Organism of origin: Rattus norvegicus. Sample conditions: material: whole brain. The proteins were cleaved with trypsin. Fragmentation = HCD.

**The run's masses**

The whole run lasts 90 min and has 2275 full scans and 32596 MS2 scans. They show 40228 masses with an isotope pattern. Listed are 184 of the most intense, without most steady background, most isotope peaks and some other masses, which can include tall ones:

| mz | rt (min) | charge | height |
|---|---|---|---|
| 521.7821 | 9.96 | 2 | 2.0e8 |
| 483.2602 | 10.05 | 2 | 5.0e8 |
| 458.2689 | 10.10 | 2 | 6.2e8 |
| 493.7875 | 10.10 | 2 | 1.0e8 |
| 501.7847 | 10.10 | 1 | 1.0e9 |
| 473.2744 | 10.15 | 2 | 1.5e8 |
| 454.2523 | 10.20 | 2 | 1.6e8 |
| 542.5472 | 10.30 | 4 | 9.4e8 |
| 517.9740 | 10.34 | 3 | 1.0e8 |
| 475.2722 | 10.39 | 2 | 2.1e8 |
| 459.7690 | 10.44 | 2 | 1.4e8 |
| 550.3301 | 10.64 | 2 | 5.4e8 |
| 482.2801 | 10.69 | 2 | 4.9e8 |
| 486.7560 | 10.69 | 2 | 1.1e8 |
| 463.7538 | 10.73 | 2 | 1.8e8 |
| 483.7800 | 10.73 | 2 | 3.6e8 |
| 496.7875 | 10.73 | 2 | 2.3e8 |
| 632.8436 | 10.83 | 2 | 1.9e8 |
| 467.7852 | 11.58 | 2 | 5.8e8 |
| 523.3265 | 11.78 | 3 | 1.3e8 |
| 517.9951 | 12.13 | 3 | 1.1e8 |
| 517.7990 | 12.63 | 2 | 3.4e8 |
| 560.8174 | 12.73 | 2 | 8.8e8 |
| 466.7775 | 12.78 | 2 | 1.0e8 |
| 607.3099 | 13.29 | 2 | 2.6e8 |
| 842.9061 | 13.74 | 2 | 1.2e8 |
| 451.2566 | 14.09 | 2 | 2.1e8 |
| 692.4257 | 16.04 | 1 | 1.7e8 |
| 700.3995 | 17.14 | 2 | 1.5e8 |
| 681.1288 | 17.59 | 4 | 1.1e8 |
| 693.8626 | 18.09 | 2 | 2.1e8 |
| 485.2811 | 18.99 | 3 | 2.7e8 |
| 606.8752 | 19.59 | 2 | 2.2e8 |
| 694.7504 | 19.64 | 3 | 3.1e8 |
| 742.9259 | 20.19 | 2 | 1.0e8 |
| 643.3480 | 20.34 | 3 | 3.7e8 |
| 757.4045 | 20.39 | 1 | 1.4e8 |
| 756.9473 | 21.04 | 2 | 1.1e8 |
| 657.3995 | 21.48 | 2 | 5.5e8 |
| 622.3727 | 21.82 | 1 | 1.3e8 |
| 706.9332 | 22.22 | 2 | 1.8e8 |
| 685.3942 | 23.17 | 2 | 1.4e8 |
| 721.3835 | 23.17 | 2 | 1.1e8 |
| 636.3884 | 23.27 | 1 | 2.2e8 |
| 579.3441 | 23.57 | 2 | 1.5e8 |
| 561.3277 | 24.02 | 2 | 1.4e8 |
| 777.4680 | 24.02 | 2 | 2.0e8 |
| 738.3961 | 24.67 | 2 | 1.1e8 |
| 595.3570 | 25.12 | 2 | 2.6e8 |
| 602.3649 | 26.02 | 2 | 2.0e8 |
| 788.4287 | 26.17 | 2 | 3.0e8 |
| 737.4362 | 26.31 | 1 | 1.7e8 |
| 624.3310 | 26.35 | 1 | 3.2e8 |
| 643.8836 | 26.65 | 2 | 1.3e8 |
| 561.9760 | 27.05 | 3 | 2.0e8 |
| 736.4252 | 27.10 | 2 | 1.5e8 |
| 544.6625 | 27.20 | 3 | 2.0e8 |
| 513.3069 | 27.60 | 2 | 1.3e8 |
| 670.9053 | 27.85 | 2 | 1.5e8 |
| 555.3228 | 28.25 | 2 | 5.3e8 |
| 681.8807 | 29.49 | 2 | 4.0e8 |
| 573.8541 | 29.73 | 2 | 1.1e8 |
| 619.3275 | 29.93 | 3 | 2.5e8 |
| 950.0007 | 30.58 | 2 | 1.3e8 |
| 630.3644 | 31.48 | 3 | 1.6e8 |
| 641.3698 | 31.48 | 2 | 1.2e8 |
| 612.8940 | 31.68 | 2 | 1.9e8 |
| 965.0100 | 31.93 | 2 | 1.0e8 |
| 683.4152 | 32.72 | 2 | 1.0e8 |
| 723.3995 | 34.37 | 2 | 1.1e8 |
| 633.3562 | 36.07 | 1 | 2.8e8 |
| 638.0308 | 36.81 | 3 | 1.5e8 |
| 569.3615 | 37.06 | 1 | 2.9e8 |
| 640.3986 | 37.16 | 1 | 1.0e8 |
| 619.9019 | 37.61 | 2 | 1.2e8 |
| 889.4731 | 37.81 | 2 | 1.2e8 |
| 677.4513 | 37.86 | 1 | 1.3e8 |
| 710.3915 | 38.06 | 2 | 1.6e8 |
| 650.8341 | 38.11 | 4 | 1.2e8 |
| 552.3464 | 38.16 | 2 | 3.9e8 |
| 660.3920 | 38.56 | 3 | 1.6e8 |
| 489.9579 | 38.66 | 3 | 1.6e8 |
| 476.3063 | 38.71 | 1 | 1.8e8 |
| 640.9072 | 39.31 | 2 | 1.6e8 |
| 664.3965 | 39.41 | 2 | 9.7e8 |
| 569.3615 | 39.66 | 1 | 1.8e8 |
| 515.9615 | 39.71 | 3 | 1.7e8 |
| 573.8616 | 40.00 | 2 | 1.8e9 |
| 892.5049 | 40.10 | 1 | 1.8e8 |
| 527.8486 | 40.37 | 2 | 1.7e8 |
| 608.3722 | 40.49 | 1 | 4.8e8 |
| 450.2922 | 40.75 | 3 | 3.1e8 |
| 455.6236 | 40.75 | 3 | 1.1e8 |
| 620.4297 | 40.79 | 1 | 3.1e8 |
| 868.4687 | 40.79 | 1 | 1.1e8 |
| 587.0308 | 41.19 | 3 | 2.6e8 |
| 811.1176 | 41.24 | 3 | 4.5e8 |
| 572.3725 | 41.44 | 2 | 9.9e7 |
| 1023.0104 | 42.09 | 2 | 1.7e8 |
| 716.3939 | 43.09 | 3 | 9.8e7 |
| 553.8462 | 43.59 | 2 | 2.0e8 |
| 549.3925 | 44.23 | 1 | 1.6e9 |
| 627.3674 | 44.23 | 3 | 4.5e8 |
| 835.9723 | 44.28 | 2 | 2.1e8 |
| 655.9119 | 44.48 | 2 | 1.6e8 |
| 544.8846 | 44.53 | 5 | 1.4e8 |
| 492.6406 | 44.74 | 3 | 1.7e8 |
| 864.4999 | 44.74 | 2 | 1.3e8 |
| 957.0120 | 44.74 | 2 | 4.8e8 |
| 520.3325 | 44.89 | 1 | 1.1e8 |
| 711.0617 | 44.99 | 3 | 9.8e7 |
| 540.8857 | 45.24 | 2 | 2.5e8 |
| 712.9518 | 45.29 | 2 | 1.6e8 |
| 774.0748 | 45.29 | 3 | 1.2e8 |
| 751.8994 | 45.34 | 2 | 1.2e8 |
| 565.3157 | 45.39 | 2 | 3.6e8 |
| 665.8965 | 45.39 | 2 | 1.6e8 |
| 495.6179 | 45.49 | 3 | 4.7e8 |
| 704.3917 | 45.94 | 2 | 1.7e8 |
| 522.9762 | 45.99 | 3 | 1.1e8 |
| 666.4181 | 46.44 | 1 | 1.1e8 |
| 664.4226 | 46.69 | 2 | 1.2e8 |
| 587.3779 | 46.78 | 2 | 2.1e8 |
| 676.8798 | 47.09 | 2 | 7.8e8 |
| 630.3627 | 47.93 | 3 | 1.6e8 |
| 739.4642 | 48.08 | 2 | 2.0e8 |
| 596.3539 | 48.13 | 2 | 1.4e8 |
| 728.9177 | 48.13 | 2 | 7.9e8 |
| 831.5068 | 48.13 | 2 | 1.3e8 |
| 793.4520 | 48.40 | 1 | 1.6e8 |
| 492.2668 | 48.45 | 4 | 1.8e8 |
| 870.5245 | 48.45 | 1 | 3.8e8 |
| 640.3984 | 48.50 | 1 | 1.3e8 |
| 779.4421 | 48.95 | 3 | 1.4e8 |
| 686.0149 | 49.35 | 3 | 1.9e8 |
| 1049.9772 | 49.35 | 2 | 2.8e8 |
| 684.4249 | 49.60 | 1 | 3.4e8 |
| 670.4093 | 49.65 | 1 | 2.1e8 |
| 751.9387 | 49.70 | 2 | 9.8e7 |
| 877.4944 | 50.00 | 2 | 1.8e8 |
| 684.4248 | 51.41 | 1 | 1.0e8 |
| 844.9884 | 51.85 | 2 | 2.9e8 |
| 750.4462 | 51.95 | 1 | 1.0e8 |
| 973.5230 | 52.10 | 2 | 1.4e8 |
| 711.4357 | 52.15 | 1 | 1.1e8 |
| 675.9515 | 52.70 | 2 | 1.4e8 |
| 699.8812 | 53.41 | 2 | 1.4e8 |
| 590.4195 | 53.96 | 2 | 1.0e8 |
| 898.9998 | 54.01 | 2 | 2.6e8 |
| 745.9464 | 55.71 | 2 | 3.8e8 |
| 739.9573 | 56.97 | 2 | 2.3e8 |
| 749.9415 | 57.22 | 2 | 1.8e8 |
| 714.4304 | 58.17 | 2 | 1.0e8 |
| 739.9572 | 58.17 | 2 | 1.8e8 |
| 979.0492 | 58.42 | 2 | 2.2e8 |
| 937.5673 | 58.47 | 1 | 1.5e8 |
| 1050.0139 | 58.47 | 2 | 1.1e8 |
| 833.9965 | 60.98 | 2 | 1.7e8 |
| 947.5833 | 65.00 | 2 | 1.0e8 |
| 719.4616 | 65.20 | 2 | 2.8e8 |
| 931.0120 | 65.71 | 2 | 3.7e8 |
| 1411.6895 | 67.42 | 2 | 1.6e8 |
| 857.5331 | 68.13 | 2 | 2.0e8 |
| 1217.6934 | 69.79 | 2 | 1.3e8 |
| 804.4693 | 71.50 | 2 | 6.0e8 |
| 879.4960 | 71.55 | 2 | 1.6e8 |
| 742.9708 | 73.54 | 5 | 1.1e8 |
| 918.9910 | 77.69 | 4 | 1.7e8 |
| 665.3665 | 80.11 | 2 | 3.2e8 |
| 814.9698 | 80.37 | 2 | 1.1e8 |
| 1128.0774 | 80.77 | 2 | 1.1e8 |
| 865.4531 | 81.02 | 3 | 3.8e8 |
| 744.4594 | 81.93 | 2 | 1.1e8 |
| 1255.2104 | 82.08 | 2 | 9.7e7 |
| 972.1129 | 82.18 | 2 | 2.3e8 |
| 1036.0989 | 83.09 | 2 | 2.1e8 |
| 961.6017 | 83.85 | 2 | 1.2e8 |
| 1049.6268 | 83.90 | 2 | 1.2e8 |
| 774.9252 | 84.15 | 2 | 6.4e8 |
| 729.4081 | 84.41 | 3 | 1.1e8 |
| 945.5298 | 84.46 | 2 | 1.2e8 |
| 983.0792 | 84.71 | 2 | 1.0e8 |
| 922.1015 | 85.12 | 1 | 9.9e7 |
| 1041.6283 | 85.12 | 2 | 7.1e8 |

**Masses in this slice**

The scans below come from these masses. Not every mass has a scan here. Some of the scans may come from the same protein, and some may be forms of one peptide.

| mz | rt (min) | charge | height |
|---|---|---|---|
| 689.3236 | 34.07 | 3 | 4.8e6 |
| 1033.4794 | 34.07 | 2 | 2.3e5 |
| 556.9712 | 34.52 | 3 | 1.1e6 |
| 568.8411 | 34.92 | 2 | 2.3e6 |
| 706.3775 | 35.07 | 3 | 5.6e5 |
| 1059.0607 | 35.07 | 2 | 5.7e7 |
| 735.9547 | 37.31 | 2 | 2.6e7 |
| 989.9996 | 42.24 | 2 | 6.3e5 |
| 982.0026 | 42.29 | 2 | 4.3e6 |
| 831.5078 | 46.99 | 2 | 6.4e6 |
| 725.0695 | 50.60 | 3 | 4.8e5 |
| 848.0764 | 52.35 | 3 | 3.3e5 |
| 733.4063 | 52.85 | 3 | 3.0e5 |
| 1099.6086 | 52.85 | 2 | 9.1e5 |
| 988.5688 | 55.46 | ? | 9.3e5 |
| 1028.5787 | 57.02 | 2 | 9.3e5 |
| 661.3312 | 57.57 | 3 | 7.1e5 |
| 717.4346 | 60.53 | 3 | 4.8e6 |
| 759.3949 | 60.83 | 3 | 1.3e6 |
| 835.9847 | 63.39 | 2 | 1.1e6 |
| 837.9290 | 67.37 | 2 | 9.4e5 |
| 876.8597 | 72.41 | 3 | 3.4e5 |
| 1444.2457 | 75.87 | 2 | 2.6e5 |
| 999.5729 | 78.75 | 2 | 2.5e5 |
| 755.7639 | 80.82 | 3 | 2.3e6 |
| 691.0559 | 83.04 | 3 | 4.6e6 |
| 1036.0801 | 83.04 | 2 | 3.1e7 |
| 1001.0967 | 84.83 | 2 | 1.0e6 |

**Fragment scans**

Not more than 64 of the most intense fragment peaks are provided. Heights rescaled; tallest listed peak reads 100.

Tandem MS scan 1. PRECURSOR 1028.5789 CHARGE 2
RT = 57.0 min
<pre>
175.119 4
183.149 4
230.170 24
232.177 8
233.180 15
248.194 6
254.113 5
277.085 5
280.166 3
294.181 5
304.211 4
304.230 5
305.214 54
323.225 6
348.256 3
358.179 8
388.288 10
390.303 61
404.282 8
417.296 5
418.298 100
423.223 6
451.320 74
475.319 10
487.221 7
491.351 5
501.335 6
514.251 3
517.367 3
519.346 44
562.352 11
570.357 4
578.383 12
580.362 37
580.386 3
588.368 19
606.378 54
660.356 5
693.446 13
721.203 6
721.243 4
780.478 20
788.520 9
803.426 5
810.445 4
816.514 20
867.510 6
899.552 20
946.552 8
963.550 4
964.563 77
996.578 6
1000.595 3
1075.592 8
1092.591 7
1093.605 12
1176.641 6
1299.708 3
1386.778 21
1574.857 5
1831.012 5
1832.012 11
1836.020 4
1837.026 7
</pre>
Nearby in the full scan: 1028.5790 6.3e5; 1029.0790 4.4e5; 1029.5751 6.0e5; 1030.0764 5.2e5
Proposed peptide: [TMTpro]-ITSPLM[Oxidation]EPSSIEK[TMTpro], confident
Protein: Proteasome subunit alpha type-5 (Psma5, P34064)
Interpreted peaks:
y1	451.320
y2	580.362
y3	693.446
y4	780.478
y5	867.510
y6	964.563
y7	1093.605
b1	418.298
b2	519.346
b3	606.378
b5	816.514
b6	963.550
b7	1092.591
y2-H2O	562.352
y6-H2O	946.552
y7-H2O	1075.592
y8-CH4SO	1176.641
y10-CH4SO	1386.778
y12-CH4SO	1574.857
b2-H2O	501.335
b3-H2O	588.368
b6-CH4SO	899.552
b10-CH4SO	1299.708
a1	390.303
a2	491.351
a3	578.383
a5	788.520
parent-CH4SO²⁺	996.578
int. M[Oxidation]E	277.085
int. PLM[Oxidation]	358.179
int. PLM[Oxidation]E	487.221
int. PSSIE	514.251
tag ion	305.214

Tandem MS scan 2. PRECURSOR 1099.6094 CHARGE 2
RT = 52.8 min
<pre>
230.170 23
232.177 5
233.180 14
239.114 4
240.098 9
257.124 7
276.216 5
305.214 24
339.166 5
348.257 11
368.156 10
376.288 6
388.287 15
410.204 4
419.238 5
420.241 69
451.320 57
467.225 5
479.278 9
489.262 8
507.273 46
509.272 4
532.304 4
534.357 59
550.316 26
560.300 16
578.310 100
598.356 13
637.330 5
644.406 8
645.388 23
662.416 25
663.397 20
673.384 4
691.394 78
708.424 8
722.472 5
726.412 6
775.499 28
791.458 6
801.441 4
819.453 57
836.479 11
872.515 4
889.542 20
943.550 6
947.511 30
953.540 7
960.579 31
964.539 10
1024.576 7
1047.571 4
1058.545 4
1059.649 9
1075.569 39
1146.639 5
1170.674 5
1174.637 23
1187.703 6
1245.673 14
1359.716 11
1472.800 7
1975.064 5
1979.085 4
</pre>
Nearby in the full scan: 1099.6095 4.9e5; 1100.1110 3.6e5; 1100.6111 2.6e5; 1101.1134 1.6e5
Proposed peptide: [TMTpro]-DSAIQQQVANLQM[Oxidation]K[TMTpro], confident
Protein: Cytoplasmic dynein 1 heavy chain 1 (Dync1h1, P38650)
Interpreted peaks:
y1	451.320
y2	598.356
y3	726.412
y5	953.540
y6	1024.576
b1	420.241
b2	507.273
b3	578.310
b4	691.394
b5	819.453
b6	947.511
b7	1075.569
b8	1174.637
b9	1245.673
b10	1359.716
b11	1472.800
y2-CH4SO	534.357
y3-CH4SO	662.416
y4-CH4SO	775.499
y5-CH4SO	889.542
y6-CH4SO	960.579
y7-CH4SO	1059.649
y8-CH4SO	1187.703
b2-H2O	489.262
b3-H2O	560.300
b4-H2O	673.384
b5-H2O	801.441
b7-NH3	1058.545
a2	479.278
a3	550.316
a4	663.397
a5	791.458
a7	1047.571
a8	1146.639
int. QQ	257.124
tag ion	305.214

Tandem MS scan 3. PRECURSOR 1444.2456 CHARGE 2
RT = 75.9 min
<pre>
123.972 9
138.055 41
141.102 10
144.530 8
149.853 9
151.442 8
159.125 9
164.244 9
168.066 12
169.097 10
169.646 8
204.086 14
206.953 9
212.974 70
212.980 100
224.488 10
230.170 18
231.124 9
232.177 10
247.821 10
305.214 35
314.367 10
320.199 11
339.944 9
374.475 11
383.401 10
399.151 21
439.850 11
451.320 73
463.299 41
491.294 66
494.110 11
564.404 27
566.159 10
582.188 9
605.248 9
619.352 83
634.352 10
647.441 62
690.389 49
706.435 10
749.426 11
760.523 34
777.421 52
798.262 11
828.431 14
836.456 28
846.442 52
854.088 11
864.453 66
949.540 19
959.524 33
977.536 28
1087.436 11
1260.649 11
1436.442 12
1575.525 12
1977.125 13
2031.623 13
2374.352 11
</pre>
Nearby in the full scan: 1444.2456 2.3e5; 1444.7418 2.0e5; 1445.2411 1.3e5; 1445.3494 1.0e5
Proposed peptide: [TMTpro]-WQASSLPADDLC[Carbamidomethyl]TENAIM[Oxidation]LK[TMTpro], probable
Protein: Cytoplasmic dynein 1 heavy chain 1 (Dync1h1, P38650)
Interpreted peaks:
y1	451.320
y2	564.404
b1	491.294
b2	619.352
b3	690.389
b4	777.421
b5	864.453
b6	977.536
b9	1260.649
y3-CH4SO	647.441
y4-CH4SO	760.523
b5-H2O	846.442
b6-H2O	959.524
a1	463.299
a4	749.426
a5	836.456
a6	949.540
int. PA-CO	141.102
int. PA	169.097
int. PADD	399.151
tag ion	305.214

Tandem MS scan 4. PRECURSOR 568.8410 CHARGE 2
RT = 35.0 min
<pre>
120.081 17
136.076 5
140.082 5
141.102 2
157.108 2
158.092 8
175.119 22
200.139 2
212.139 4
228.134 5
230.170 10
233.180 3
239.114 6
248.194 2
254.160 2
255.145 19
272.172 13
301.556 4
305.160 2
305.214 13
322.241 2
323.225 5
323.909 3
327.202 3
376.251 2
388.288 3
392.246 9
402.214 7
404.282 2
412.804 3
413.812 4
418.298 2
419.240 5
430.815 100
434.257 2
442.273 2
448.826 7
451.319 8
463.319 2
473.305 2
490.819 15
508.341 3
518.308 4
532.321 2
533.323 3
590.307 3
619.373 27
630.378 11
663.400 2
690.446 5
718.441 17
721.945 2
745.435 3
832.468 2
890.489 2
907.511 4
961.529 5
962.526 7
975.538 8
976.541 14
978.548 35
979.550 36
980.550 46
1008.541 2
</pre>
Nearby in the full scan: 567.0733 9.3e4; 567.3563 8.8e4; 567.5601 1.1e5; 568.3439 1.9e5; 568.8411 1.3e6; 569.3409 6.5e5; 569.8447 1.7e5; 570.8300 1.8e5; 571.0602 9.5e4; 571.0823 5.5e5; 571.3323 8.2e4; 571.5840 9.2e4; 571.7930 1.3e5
Proposed peptide: [TMTpro]-SVQVFPR, probable
Protein: Beta-hexosaminidase subunit beta (Hexb, Q6AXR4)
Interpreted peaks:
y1	175.119
y2	272.172
y3	419.240
y4	518.308
y6	745.435
b1	392.246
b3	619.373
b4	718.441
y1-H2O	157.108
y1-NH3	158.092
y2-H2O	254.160
y2-NH3	255.145
y3-NH3	402.214
b2-H2O	473.305
a2	463.319
a4	690.446
int. VQV	327.202
F immonium	120.081
tag ion	305.214

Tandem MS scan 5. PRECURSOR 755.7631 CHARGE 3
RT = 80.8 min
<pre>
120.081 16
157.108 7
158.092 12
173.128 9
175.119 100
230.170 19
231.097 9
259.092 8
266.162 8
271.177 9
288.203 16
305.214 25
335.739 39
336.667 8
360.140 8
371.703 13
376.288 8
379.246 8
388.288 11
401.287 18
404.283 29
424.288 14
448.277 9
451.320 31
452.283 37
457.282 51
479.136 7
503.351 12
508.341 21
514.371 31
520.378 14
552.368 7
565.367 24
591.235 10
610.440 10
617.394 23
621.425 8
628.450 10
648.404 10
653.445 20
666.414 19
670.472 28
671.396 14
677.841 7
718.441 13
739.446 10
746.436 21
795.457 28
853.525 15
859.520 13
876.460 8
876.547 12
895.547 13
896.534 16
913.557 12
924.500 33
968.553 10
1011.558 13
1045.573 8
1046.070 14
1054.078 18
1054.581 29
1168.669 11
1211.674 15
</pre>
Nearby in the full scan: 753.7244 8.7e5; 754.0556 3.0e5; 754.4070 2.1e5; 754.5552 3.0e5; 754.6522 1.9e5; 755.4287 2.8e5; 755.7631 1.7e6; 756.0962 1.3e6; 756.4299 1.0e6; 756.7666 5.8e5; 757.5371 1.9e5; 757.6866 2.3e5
Proposed peptide: [TMTpro]-FLTEELSLDQDRIIIR, confident
Protein: D-dopachrome decarboxylase (Ddt, P80254)
Interpreted peaks:
y1	175.119
y2	288.203
y3	401.287
y4	514.371
y5	670.472
y5²⁺	335.739
y7	913.557
y7²⁺	457.282
y11²⁺	671.396
b1	452.283
b2	565.367
b3	666.414
b4	795.457
b5	924.500
b12²⁺	876.460
y1-H2O	157.108
y1-NH3	158.092
y2-NH3	271.177
y5-NH3	653.445
y7-H2O	895.547
y7-NH3	896.534
y7-H2O²⁺	448.277
y8-NH3	1011.558
y10-NH3	1211.674
b3-H2O	648.404
a1	424.288
int. TE	231.097
int. EE	259.092
int. TEE	360.140
F immonium	120.081
tag ion	305.214

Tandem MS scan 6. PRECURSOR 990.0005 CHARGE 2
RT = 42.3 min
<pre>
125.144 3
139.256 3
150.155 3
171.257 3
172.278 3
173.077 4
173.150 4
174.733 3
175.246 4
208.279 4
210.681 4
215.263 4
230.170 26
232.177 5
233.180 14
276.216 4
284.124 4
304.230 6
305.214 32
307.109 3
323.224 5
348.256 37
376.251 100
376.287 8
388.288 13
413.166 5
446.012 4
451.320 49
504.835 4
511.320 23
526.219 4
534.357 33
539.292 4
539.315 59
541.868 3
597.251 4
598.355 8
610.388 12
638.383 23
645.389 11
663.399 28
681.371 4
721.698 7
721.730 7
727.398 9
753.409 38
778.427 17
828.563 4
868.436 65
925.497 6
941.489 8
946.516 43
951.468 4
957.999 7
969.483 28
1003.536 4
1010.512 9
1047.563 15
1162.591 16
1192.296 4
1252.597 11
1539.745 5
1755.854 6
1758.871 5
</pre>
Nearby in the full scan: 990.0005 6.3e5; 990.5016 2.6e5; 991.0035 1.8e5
Proposed peptide: [TMTpro]-AYVDDTPADEM[Oxidation]K[TMTpro], confident
Protein: Bifunctional glutamate/proline--tRNA ligase (Eprs1, A0A8I6GJ92)
Interpreted peaks:
y1	451.320
y2	598.355
y3	727.398
y6	1010.512
b1	376.251
b2	539.315
b3	638.383
b4	753.409
b5	868.436
b6	969.483
b9	1252.597
y2-CH4SO	534.357
y3-CH4SO	663.399
y4-CH4SO	778.427
y6-CH4SO	946.516
y7-CH4SO	1047.563
y8-CH4SO	1162.591
y11-CH4SO	1539.745
b6-H2O	951.468
a1	348.256
a2	511.320
a3	610.388
a6	941.489
parent-CH4SO²⁺	957.999
int. PAD	284.124
int. PADE	413.166
tag ion	305.214

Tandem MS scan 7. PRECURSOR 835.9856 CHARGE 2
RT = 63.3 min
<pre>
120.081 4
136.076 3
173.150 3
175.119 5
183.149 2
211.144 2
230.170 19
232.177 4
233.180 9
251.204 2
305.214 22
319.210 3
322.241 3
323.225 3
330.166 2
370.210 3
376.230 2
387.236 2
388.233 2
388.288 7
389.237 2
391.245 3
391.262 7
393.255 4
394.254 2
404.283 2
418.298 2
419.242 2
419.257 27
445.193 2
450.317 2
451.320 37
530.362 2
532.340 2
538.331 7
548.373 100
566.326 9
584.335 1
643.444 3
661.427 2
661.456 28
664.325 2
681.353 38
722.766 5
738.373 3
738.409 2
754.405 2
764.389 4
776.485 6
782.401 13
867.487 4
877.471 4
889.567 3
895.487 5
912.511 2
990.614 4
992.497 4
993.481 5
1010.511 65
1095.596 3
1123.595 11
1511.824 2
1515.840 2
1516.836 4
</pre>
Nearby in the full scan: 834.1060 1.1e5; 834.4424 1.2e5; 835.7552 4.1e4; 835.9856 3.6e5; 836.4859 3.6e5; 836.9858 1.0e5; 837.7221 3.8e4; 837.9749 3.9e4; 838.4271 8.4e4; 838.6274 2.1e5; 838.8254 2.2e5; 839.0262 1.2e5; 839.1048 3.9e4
Proposed peptide: [TMTpro]-NFDTLDLPK[TMTpro], confident
Protein: RCG36779 (rCG_36779, A6JSG8)
Interpreted peaks:
y1	451.320
y2	548.373
y3	661.456
y4	776.485
y5	889.567
y6	990.614
b1	419.257
b2	566.326
b3	681.353
b4	782.401
b5	895.487
b6	1010.511
b7	1123.595
y2-H2O	530.362
y3-H2O	643.444
b3-NH3	664.325
b4-H2O	764.389
b5-H2O	877.471
b6-H2O	992.497
b6-NH3	993.481
a1	391.262
a2	538.331
a4	754.405
a5	867.487
a7	1095.596
int. LP-CO	183.149
int. LP	211.144
int. DTL	330.166
int. DTLD	445.193
F immonium	120.081
tag ion	305.214

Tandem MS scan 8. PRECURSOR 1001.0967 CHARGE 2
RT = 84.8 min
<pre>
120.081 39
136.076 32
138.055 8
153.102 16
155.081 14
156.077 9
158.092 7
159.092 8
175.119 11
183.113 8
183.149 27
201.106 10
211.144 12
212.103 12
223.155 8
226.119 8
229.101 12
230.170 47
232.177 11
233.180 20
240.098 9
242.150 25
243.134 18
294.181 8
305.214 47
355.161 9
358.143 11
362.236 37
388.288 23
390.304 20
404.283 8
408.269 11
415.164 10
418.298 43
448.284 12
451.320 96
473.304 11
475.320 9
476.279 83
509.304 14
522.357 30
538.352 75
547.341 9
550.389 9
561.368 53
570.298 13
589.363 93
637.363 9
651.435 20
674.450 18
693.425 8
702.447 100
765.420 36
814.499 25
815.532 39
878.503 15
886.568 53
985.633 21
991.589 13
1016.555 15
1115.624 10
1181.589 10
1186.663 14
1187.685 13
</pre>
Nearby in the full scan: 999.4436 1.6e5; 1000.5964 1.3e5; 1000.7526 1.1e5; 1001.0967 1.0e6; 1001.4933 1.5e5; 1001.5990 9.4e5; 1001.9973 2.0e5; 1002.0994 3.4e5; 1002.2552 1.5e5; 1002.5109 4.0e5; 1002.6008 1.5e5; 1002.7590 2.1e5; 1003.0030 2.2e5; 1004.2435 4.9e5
Proposed peptide: [TMTpro]-GNIILAVSDYISK[TMTpro], confident
Protein: Constitutive coactivator of peroxisome proliferator-activated receptor gamma (Fam120b, A0A0G2K8J8)
Interpreted peaks:
y1	451.320
y2	538.352
y3	651.435
y4	814.499
y6	1016.555
y7	1115.624
y8	1186.663
b1	362.236
b2	476.279
b3	589.363
b4	702.447
b5	815.532
b6	886.568
b7	985.633
b9	1187.685
a2	448.284
a3	561.368
a4	674.450
Y immonium	136.076
tag ion	305.214

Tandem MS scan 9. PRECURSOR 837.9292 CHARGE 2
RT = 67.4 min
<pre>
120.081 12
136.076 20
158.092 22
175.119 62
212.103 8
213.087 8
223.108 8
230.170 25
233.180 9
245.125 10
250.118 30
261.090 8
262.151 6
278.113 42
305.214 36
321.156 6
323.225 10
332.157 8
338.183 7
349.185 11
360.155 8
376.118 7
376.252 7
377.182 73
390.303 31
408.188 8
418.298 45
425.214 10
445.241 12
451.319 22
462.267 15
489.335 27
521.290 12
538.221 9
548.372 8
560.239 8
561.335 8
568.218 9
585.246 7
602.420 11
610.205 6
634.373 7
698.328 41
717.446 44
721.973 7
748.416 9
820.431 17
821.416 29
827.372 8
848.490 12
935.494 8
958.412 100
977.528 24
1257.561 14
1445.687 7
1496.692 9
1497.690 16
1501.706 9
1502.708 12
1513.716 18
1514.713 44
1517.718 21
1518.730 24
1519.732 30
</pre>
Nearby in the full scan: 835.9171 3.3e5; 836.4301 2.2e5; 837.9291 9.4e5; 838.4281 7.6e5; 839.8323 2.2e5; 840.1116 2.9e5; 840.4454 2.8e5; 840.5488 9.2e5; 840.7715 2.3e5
Proposed peptide: [TMTpro]-LALDMEIC[Carbamidomethyl]SYR, confident
Protein: Lamin B2 (Lmnb2, D3ZLC1)
Interpreted peaks:
y1	175.119
y2	338.183
y3	425.214
y4	585.246
y5	698.328
y6	827.372
y7	958.412
y10	1257.561
b1	418.298
b2	489.335
b3	602.420
b4	717.446
b5	848.490
b6	977.528
y1-NH3	158.092
y2-NH3	321.156
y3-NH3	408.188
y4-NH3	568.218
a1	390.303
int. ME	261.090
int. DME	376.118
Y immonium	136.076
tag ion	305.214

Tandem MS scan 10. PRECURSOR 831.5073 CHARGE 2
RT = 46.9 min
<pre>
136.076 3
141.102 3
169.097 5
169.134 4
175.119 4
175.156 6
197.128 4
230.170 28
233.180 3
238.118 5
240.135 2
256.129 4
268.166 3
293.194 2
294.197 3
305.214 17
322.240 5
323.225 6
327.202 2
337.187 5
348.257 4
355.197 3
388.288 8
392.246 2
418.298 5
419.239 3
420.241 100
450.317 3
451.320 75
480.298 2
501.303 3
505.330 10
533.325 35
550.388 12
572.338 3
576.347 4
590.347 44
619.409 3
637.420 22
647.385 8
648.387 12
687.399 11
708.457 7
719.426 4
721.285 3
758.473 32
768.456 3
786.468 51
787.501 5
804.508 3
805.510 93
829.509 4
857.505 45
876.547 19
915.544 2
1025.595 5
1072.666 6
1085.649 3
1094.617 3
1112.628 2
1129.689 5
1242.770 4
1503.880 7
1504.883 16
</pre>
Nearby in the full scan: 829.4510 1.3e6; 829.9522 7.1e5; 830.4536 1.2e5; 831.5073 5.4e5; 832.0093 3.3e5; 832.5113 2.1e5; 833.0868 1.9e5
Proposed peptide: [TMTpro]-DLGPVAPASVK[TMTpro], confident
Protein: Microtubule-associated protein 6 (Map6, Q63560)
Interpreted peaks:
y1	451.320
y2	550.388
y3	637.420
y4	708.457
y5	805.510
y6	876.547
y8	1072.666
y9	1129.689
y10	1242.770
b1	420.241
b2	533.325
b3	590.347
b4	687.399
b5	786.468
b6	857.505
b8	1025.595
b9	1112.628
y3-H2O	619.409
y5-H2O	787.501
b3-H2O	572.338
b5-H2O	768.456
b9-H2O	1094.617
a1	392.246
a2	505.330
a5	758.473
a6	829.509
int. AP-CO	141.102
int. AP	169.097
int. PV-CO	169.134
int. PV	197.128
int. PAS-H2O	238.118
int. APA	240.135
int. PAS	256.129
int. LGP	268.166
int. PASV	355.197
tag ion	305.214

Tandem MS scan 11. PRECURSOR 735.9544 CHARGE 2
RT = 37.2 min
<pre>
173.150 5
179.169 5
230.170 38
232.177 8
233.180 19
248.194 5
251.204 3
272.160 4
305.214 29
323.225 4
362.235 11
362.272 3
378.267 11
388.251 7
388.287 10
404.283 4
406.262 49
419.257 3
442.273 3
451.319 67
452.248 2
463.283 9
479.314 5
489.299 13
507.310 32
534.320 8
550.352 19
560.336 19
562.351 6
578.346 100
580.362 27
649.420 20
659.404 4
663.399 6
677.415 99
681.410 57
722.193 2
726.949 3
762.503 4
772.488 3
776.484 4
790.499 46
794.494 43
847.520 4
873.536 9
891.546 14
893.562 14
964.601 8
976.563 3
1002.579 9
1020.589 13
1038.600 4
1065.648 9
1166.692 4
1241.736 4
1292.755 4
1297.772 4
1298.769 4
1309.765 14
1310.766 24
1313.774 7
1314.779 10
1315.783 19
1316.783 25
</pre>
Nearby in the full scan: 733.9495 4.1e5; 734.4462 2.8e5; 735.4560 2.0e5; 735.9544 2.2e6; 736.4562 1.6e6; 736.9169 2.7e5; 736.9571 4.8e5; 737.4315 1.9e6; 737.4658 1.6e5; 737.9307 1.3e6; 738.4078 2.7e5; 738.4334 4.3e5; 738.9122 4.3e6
Proposed peptide: [TMTpro]-TTGIITEK[TMTpro], likely
Interpreted peaks:
y1	451.319
y2	580.362
y3	681.410
y4	794.494
y6	964.601
y7	1065.648
b1	406.262
b2	507.310
b4	677.415
b5	790.499
b6	891.546
b7	1020.589
y2-H2O	562.351
y3-H2O	663.399
y4-H2O	776.484
b2-H2O	489.299
b4-H2O	659.404
b5-H2O	772.488
b6-H2O	873.536
b7-H2O	1002.579
a1	378.267
a2	479.314
a4	649.420
a5	762.503
parent-H2O²⁺	726.949
int. TGI	272.160
tag ion	305.214

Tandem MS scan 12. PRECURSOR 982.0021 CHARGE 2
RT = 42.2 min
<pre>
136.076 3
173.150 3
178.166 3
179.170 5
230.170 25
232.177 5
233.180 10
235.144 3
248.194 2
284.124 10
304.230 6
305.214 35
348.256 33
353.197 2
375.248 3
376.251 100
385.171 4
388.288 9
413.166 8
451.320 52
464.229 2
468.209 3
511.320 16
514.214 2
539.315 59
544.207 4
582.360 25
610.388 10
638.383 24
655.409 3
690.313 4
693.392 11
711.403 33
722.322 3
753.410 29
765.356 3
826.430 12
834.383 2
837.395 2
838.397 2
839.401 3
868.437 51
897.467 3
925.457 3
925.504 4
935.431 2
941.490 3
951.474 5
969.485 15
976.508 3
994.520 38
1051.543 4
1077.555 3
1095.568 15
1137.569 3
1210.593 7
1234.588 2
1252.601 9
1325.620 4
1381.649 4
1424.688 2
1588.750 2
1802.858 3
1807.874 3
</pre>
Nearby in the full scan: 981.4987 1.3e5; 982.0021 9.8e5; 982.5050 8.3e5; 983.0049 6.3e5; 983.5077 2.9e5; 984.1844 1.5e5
Compared with scan 6, this peptide measures about 16.00 Da lighter. Shared peaks include scan 6's b1, b2, b3, b4, b5, b6, b9 and y1. Moved by the same mass: that scan's y2 to 582.360, y3 to 711.403, y6 to 994.520.
Proposed peptide: [TMTpro]-AYVDDTPADEMK[TMTpro], confident
Protein: Bifunctional glutamate/proline--tRNA ligase (Eprs1, A0A8I6GJ92)
Interpreted peaks:
y1	451.320
y2	582.360
y3	711.403
y4	826.430
y5	897.467
y6	994.520
y7	1095.568
y8	1210.593
y9	1325.620
y10	1424.688
b1	376.251
b2	539.315
b3	638.383
b4	753.410
b5	868.437
b6	969.485
b8	1137.569
b9	1252.601
b10	1381.649
y3-H2O	693.392
y6-H2O	976.508
y7-H2O	1077.555
b6-H2O	951.474
b9-H2O	1234.588
a1	348.256
a2	511.320
a3	610.388
a6	941.490
int. PAD	284.124
int. DTPA	385.171
int. PADE	413.166
int. PADEM	544.207
Y immonium	136.076
tag ion	305.214

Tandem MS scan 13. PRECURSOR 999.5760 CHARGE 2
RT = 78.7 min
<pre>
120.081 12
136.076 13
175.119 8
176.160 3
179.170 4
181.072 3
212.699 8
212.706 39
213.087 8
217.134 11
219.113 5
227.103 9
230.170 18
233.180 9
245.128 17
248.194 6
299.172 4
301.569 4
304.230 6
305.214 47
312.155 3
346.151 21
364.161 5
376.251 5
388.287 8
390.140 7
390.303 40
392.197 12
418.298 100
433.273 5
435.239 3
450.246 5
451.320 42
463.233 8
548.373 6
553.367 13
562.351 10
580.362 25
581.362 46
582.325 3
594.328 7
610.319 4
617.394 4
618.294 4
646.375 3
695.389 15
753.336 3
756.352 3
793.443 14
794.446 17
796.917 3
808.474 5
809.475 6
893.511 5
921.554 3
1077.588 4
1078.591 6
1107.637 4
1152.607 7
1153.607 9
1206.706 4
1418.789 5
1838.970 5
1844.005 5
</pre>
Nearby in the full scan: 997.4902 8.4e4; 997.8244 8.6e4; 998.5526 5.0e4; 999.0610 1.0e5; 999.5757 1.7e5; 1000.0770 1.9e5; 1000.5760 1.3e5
Proposed peptide: [TMTpro]-LYPDVGQLIDEK[TMTpro], confident
Protein: Sestrin 1 (Sesn1, A0A8I6AEX8)
Interpreted peaks:
y1	451.320
y2	580.362
y3	695.389
y4	808.474
y5	921.554
b1	418.298
b2	581.362
b4	793.443
b7	1077.588
b10	1418.789
y2-H2O	562.351
a1	390.303
a2	553.367
int. PD	213.087
int. GQL	299.172
int. PDV	312.155
int. PDVGQL	610.319
Y immonium	136.076
tag ion	305.214

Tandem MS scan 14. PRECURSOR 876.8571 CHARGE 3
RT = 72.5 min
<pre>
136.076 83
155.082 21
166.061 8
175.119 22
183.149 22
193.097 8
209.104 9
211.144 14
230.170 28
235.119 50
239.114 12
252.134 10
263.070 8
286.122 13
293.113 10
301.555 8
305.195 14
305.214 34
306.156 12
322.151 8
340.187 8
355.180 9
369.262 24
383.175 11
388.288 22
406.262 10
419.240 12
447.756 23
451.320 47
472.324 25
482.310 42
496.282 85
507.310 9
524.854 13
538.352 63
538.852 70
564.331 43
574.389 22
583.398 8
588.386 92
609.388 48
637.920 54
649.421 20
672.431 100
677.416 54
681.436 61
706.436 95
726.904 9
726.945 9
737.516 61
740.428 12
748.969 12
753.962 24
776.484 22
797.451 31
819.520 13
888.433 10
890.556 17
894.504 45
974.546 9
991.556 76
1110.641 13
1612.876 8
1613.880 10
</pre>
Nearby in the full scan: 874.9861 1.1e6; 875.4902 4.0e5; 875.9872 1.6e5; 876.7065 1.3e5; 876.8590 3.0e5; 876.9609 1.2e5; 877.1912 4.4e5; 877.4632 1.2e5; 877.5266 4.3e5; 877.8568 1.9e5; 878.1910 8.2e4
Proposed peptide: [TMTpro]-K[TMTpro]PELVVSYLPPGMASK[TMTpro], confident
Protein: General transcription factor II-I (Gtf2i, Q5U2Y1)
Interpreted peaks:
y1	451.320
y2	538.352
y3	609.388
y3²⁺	305.195
y4	740.428
y5	797.451
y6	894.504
y6²⁺	447.756
y7	991.556
y7²⁺	496.282
b1	737.516
b1²⁺	369.262
b3²⁺	482.310
b4²⁺	538.852
b5²⁺	588.386
b6²⁺	637.920
b7²⁺	681.436
b7-H2O²⁺	672.431
b8-H2O²⁺	753.962
int. PG	155.082
int. LP-CO	183.149
int. LP	211.144
int. PPG	252.134
int. PGM	286.122
int. PEL	340.187
int. PPGM	383.175
Y immonium	136.076
tag ion	305.214

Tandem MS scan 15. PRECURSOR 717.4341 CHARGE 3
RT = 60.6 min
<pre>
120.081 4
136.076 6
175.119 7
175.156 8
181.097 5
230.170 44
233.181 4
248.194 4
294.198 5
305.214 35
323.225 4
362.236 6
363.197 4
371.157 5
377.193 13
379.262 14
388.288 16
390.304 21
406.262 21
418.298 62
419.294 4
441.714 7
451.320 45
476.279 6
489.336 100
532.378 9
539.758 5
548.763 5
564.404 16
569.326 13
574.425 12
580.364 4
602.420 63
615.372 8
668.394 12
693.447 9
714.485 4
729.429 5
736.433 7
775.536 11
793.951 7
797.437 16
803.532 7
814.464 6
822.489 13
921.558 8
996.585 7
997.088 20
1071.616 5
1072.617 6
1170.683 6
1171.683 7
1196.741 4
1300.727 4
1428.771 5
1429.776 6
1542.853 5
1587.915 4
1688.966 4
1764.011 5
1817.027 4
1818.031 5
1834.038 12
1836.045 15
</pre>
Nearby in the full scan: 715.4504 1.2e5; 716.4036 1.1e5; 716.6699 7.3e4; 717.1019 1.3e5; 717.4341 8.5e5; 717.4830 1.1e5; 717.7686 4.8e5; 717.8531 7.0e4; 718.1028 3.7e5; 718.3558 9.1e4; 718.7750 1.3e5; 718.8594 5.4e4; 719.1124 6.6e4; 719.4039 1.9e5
Proposed peptide: [TMTpro]-TYVEK[TMTpro]VEELK[TMTpro], confident
Protein: Acyl-CoA-binding protein (Dbi, P11030)
Interpreted peaks:
y1	451.320
y2	564.404
y3	693.447
y4	822.489
y5	921.558
b1	406.262
b2	569.326
b3	668.394
b4	797.437
b5²⁺	615.372
b7²⁺	729.429
b8²⁺	793.951
Y immonium	136.076
tag ion	305.214

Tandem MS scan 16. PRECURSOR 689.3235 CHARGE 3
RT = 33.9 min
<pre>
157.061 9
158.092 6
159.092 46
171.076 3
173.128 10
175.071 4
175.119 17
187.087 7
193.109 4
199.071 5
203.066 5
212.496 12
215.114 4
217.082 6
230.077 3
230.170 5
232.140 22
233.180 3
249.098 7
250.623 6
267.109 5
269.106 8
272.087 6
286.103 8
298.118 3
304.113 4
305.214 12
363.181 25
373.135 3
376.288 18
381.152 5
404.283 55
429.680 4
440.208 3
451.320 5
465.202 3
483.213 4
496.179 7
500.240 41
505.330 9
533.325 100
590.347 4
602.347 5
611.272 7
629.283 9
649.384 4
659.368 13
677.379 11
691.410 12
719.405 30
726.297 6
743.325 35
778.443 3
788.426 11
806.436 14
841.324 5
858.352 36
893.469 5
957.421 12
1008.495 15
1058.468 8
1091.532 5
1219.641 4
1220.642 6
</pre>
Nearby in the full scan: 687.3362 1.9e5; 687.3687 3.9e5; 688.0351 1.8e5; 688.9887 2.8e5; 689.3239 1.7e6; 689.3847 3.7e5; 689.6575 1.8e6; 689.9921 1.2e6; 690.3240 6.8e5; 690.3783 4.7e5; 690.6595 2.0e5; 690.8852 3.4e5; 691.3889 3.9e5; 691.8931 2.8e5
Proposed peptide: [TMTpro]-VEWSSDTVDNEHMGR, confident
Protein: E3 ubiquitin-protein ligase PPP1R11 (Ppp1r11, Q6MFY6)
Interpreted peaks:
y1	175.119
y2	232.140
y3	363.181
y4	500.240
y4²⁺	250.623
y5	629.283
y6	743.325
y7	858.352
y7²⁺	429.680
y8	957.421
y9	1058.468
b1	404.283
b2	533.325
b3	719.405
b4	806.436
b5	893.469
b6	1008.495
y1-NH3	158.092
y2-NH3	215.114
y4-NH3	483.213
y5-H2O	611.272
y6-NH3	726.297
y7-NH3	841.324
b4-H2O	788.426
b7-H2O	1091.532
a1	376.288
a2	505.330
a3	691.410
a4	778.443
int. SS-H2O	157.061
int. SS	175.071
int. DT-H2O	199.071
int. SD	203.066
int. DT	217.082
int. DN	230.077
int. EH-H2O	249.098
int. EH	267.109
int. HM	269.106
int. SDT-H2O	286.103
int. SDT	304.113
int. NEH	381.152
int. DNEH	496.179
W immonium	159.092
tag ion	305.214

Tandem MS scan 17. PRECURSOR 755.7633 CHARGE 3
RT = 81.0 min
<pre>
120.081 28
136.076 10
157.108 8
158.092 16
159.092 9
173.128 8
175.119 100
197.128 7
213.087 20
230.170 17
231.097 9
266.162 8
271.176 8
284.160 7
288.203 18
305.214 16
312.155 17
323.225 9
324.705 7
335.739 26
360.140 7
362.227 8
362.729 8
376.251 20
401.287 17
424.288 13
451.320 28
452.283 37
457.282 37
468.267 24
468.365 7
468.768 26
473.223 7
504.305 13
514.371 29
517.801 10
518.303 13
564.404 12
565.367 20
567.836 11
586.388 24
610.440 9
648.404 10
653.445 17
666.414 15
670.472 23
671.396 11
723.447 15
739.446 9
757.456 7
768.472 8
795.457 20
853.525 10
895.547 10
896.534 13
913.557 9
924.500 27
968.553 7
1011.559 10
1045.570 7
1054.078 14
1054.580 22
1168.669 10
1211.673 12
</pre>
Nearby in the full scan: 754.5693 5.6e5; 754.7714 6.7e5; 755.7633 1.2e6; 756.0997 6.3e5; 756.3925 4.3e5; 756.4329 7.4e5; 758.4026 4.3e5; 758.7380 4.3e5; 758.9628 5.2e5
Same precursor as scan 5 and at about the same time. Shared peaks include that scan's y2, y3, y4, y5, y5²⁺, y7, y7²⁺ and y11²⁺.
Proposed peptide: [TMTpro]-FLTEELSLDQDRIIIR, confident
Protein: D-dopachrome decarboxylase (Ddt, P80254)
Interpreted peaks:
y1	175.119
y2	288.203
y3	401.287
y4	514.371
y5	670.472
y5²⁺	335.739
y7	913.557
y7²⁺	457.282
y11²⁺	671.396
b1	452.283
b2	565.367
b3	666.414
b4	795.457
b5	924.500
y1-H2O	157.108
y1-NH3	158.092
y2-NH3	271.176
y5-NH3	653.445
y6-NH3	768.472
y7-H2O	895.547
y7-NH3	896.534
y8-NH3	1011.559
y10-NH3	1211.673
b3-H2O	648.404
a1	424.288
int. TE-H2O	213.087
int. TE	231.097
int. TEE	360.140
int. LTEE	473.223
F immonium	120.081
tag ion	305.214

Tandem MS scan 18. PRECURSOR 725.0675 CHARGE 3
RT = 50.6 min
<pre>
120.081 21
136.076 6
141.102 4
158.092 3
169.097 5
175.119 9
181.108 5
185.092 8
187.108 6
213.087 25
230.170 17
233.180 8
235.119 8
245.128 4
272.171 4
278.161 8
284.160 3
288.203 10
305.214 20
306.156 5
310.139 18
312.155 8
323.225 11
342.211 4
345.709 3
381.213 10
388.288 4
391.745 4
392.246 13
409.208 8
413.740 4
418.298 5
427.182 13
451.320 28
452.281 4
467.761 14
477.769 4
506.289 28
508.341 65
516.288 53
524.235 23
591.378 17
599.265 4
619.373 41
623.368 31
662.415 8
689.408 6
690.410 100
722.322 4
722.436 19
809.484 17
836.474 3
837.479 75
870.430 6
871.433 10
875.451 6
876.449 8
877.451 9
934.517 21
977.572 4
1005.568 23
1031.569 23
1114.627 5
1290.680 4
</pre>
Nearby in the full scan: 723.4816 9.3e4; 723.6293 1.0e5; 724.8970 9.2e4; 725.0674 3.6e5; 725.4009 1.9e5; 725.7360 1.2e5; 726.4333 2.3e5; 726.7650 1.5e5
Proposed peptide: [TMTpro]-SNLAFPAHPPDVDGK[TMTpro], confident
Protein: NHS-like 1 (Nhsl1, A0A8I6ASC1)
Interpreted peaks:
y1	451.320
y2	508.341
y3	623.368
y4	722.436
y6²⁺	467.761
y7	1031.569
y7²⁺	516.288
b1	392.246
b2	506.289
b3	619.373
b4	690.410
b5	837.479
b7	1005.568
a3	591.378
a4	662.415
a5	809.484
a7	977.572
int. PA-CO	141.102
int. PA	169.097
int. PD-CO	185.092
int. PD	213.087
int. HP	235.119
int. FP	245.128
int. PAH	306.156
int. PPD	310.139
int. PDV	312.155
int. PPDV	409.208
int. PDVD	427.182
int. PPDVD	524.235
F immonium	120.081
tag ion	305.214

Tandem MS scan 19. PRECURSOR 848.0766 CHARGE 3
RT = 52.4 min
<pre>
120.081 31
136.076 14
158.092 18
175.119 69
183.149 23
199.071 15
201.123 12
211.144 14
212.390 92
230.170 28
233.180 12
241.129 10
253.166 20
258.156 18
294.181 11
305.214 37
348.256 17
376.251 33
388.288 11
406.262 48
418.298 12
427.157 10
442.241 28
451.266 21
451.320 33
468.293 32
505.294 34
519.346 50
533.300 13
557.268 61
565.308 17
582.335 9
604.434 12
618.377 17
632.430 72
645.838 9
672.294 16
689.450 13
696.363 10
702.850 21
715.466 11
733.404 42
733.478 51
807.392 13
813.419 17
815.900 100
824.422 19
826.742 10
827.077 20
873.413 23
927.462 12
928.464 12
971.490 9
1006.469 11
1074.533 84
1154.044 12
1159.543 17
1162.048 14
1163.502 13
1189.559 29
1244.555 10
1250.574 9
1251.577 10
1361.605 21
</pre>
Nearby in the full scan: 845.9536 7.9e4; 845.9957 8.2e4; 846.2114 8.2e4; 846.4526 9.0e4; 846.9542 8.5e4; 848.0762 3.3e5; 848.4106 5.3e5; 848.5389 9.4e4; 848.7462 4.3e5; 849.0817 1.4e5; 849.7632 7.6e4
Proposed peptide: [TMTpro]-AELDDLRGDDFNGSSNPLM[Oxidation]R, probable
Protein: MTCL family member 3 (Mtcl3, A0ABK0L8H3)
Interpreted peaks:
y1	175.119
b1	376.251
b2	505.294
b3	618.377
b4	733.404
b10²⁺	702.850
y1-NH3	158.092
y2-CH4SO	258.156
y4-CH4SO	468.293
y5-CH4SO	582.335
y8-CH4SO	813.419
y9-CH4SO	927.462
y10-CH4SO	1074.533
y11-CH4SO	1189.559
y13-CH4SO	1361.605
a1	348.256
parent-CH4SO³⁺	826.742
F immonium	120.081
tag ion	305.214
parent-CH4SO³⁺ isotope	827.077
y9-CH4SO isotope	928.464

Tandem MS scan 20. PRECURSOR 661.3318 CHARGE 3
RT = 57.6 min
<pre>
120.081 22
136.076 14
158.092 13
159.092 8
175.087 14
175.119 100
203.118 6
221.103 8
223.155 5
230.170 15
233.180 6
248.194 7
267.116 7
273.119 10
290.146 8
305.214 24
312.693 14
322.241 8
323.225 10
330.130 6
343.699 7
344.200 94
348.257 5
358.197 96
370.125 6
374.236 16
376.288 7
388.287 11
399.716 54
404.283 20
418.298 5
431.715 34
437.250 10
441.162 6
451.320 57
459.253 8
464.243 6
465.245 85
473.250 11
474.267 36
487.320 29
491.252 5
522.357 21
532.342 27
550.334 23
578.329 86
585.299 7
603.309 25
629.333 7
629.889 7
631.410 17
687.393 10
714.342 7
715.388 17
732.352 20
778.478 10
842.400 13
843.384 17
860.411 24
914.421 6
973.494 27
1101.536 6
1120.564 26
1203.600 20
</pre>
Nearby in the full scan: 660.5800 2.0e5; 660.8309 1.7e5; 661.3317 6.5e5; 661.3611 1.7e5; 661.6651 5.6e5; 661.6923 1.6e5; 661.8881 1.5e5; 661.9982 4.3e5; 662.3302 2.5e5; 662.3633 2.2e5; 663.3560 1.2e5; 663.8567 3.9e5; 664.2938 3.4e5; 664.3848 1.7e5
Proposed peptide: [TMTpro]-C[Carbamidomethyl]LHM[Oxidation]FLQEEAIDR, confident
Protein: a variant or close relative of Sorting nexin-3 (Snx3, Q5U211)
Interpreted peaks:
y1	175.119
y2	290.146
y4	474.267
y5	603.309
y6	732.352
y7	860.411
y8	973.494
y9	1120.564
b1	465.245
b2	578.329
b3	715.388
b3²⁺	358.197
b4²⁺	431.715
y1-NH3	158.092
y2-NH3	273.119
y5-H2O	585.299
y6-H2O	714.342
y7-H2O	842.400
y7-NH3	843.384
y10-CH4SO	1203.600
a1	437.250
a2	550.334
a3	687.393
int. EEA	330.130
F immonium	120.081
tag ion	305.214

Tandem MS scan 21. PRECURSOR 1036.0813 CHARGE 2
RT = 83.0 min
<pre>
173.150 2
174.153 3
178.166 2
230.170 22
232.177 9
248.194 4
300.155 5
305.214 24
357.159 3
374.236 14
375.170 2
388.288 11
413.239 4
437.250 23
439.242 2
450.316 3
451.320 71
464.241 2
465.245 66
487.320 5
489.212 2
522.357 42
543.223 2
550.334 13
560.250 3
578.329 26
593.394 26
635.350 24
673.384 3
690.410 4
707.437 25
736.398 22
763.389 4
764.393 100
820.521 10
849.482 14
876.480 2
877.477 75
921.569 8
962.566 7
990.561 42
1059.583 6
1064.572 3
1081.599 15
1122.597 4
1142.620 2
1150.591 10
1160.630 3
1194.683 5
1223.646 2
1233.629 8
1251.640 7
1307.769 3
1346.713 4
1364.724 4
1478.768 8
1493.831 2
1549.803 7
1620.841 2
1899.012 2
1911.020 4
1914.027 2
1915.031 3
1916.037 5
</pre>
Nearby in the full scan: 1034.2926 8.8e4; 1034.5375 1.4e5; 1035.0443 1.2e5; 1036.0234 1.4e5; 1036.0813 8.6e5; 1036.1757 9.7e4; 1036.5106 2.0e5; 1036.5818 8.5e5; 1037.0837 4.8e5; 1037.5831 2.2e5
Proposed peptide: [TMTpro]-C[Carbamidomethyl]LGELIC[Carbamidomethyl]TLNAAK[TMTpro], confident
Protein: Triosephosphate isomerase (Tpi1, P48500)
Interpreted peaks:
y1	451.320
y2	522.357
y3	593.394
y4	707.437
y5	820.521
y6	921.569
y7	1081.599
y8	1194.683
y9	1307.769
y11	1493.831
b1	465.245
b2	578.329
b3	635.350
b4	764.393
b5	877.477
b6	990.561
b7	1150.591
b8	1251.640
b9	1364.724
b10	1478.768
b11	1549.803
b12	1620.841
y4-NH3	690.410
y7-NH3	1064.572
b8-H2O	1233.629
b9-H2O	1346.713
a1	437.250
a2	550.334
a4	736.398
a5	849.482
a6	962.566
a7	1122.597
a8	1223.646
int. LGE	300.155
int. IC[Carbamidomethyl]T-H2O	357.159
int. IC[Carbamidomethyl]T	375.170
int. LGEL	413.239
int. C[Carbamidomethyl]TLN	489.212
tag ion	305.214

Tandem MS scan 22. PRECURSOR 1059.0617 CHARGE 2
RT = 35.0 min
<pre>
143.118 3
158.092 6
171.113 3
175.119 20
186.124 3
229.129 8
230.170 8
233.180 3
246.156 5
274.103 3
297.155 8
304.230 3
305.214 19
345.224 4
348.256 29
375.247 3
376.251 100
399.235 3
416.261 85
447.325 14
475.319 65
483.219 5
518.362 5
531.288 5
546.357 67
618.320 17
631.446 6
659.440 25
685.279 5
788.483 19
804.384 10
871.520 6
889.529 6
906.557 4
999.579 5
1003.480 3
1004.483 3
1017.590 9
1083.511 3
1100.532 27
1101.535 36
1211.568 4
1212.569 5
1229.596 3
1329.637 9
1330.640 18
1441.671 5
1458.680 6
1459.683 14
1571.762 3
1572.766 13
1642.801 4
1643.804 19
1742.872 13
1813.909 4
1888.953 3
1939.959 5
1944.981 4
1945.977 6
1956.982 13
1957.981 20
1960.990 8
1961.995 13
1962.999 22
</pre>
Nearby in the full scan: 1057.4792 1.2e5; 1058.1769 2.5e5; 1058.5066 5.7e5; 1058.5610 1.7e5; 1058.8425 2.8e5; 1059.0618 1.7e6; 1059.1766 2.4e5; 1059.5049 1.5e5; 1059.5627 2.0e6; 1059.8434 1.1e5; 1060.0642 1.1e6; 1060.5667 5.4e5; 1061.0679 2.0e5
Proposed peptide: [TMTpro]-AVAIETQPAQGESDAVAR, confident
Protein: Microtubule-associated protein 6 (Map6, Q63560)
Interpreted peaks:
y1	175.119
y2	246.156
y3	345.224
y4	416.261
y5	531.288
y6	618.320
y8	804.384
y10	1003.480
y11	1100.532
y13	1329.637
y14	1458.680
y15	1571.762
y16	1642.801
b1	376.251
b2	475.319
b3	546.357
b4	659.440
b5	788.483
b6	889.529
b7	1017.590
y1-NH3	158.092
y2-NH3	229.129
y4-NH3	399.235
y11-NH3	1083.511
y12-NH3	1211.568
b6-H2O	871.520
b7-H2O	999.579
a1	348.256
a2	447.325
a3	518.362
a4	631.446
int. VA-CO	143.118
int. VA	171.113
int. GES	274.103
int. QPA	297.155
int. PAQGE	483.219
tag ion	305.214
y10 isotope	1004.483
y11 isotope	1101.535
y12-NH3 isotope	1212.569

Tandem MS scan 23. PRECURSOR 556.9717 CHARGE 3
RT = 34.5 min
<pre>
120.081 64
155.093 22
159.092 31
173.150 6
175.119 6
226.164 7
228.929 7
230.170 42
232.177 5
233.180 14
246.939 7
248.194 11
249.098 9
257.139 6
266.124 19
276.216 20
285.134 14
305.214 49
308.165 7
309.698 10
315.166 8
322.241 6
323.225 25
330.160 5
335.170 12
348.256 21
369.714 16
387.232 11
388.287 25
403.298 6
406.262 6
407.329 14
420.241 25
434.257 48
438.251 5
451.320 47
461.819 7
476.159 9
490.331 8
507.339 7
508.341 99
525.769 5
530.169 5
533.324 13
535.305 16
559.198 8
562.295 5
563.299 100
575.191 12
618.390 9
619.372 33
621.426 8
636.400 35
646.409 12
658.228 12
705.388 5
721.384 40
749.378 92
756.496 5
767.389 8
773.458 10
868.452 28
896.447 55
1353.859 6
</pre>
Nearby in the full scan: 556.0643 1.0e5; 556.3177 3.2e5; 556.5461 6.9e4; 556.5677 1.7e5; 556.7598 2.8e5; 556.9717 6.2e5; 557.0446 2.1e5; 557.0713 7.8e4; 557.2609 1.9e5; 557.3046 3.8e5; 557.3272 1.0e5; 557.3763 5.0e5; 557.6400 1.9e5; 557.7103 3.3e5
Proposed peptide: [TMTpro]-EEWFHQGK[TMTpro], confident
Protein: RCG36779 (rCG_36779, A6JSG8)
Interpreted peaks:
y1	451.320
y1²⁺	226.164
y2	508.341
y3	636.400
y4	773.458
y4²⁺	387.232
b1	434.257
b2	563.299
b3	749.378
b4	896.447
y2-H2O	490.331
y3-H2O	618.390
y3-NH3	619.372
a1	406.262
a2	535.305
a3	721.384
a4	868.452
int. FH-CO	257.139
int. HQ	266.124
int. FH	285.134
F immonium	120.081
W immonium	159.092
tag ion	305.214

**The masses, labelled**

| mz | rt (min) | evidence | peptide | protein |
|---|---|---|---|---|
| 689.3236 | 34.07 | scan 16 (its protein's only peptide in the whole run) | [TMTpro]-VEWSSDTVDNEHMGR | Ppp1r11 (rests on one peptide) |
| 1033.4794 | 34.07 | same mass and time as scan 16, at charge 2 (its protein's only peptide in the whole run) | [TMTpro]-VEWSSDTVDNEHMGR | Ppp1r11 (rests on one peptide) |
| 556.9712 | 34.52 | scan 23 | [TMTpro]-EEWFHQGK[TMTpro] | RCG36779 (A6JSG8) |
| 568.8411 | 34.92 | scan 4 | [TMTpro]-SVQVFPR | Hexb |
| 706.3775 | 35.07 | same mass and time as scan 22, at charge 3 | [TMTpro]-AVAIETQPAQGESDAVAR | Map6 |
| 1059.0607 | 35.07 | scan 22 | [TMTpro]-AVAIETQPAQGESDAVAR | Map6 |
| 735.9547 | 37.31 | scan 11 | [TMTpro]-TTGIITEK[TMTpro] (uncertain) | - |
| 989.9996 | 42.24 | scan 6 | [TMTpro]-AYVDDTPADEM[Oxidation]K[TMTpro] | Eprs1 |
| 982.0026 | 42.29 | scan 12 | [TMTpro]-AYVDDTPADEMK[TMTpro] | Eprs1 |
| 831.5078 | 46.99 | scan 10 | [TMTpro]-DLGPVAPASVK[TMTpro] | Map6 |
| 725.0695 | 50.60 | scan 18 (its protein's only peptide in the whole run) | [TMTpro]-SNLAFPAHPPDVDGK[TMTpro] | Nhsl1 (rests on one peptide) |
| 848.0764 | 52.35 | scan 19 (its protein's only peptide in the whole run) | [TMTpro]-AELDDLRGDDFNGSSNPLM[Oxidation]R | Mtcl3 (rests on one peptide) |
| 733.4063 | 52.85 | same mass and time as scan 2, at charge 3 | [TMTpro]-DSAIQQQVANLQM[Oxidation]K[TMTpro] | Dync1h1 |
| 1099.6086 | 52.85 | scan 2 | [TMTpro]-DSAIQQQVANLQM[Oxidation]K[TMTpro] | Dync1h1 |
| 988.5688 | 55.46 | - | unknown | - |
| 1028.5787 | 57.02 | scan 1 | [TMTpro]-ITSPLM[Oxidation]EPSSIEK[TMTpro] | Psma5 |
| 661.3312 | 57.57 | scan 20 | [TMTpro]-C[Carbamidomethyl]LHM[Oxidation]FLQEEAIDR | a variant or close relative of Snx3 |
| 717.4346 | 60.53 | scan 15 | [TMTpro]-TYVEK[TMTpro]VEELK[TMTpro] | Dbi |
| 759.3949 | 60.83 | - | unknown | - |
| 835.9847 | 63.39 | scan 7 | [TMTpro]-NFDTLDLPK[TMTpro] | RCG36779 (A6JSG8) |
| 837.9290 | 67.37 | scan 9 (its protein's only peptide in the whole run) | [TMTpro]-LALDMEIC[Carbamidomethyl]SYR | Lmnb2 (rests on one peptide) |
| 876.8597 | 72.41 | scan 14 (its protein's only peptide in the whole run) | [TMTpro]-K[TMTpro]PELVVSYLPPGMASK[TMTpro] | Gtf2i (rests on one peptide) |
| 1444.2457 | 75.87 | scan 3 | [TMTpro]-WQASSLPADDLC[Carbamidomethyl]TENAIM[Oxidation]LK[TMTpro] | Dync1h1 |
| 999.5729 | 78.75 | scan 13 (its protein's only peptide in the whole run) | [TMTpro]-LYPDVGQLIDEK[TMTpro] | Sesn1 (rests on one peptide) |
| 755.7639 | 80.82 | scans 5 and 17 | [TMTpro]-FLTEELSLDQDRIIIR | Ddt |
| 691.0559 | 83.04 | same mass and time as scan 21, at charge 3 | [TMTpro]-C[Carbamidomethyl]LGELIC[Carbamidomethyl]TLNAAK[TMTpro] | Tpi1 |
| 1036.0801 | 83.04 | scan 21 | [TMTpro]-C[Carbamidomethyl]LGELIC[Carbamidomethyl]TLNAAK[TMTpro] | Tpi1 |
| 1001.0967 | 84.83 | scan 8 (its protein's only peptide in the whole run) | [TMTpro]-GNIILAVSDYISK[TMTpro] | Fam120b (rests on one peptide) |

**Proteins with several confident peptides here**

- Scans 2 and 3: 2 peptides of Cytoplasmic dynein 1 heavy chain 1 (Dync1h1, P38650). These scans cover residues 1227-1240 and 3560-3579 of its 4644 residues.
- Scans 7 and 23: 2 peptides of RCG36779 (rCG_36779, A6JSG8). These scans cover residues 625-632 and 640-648 of its 962 residues.
- Scans 10 and 22: 2 peptides of Microtubule-associated protein 6 (Map6, Q63560). These scans cover residues 60-77 and 701-711 of its 952 residues.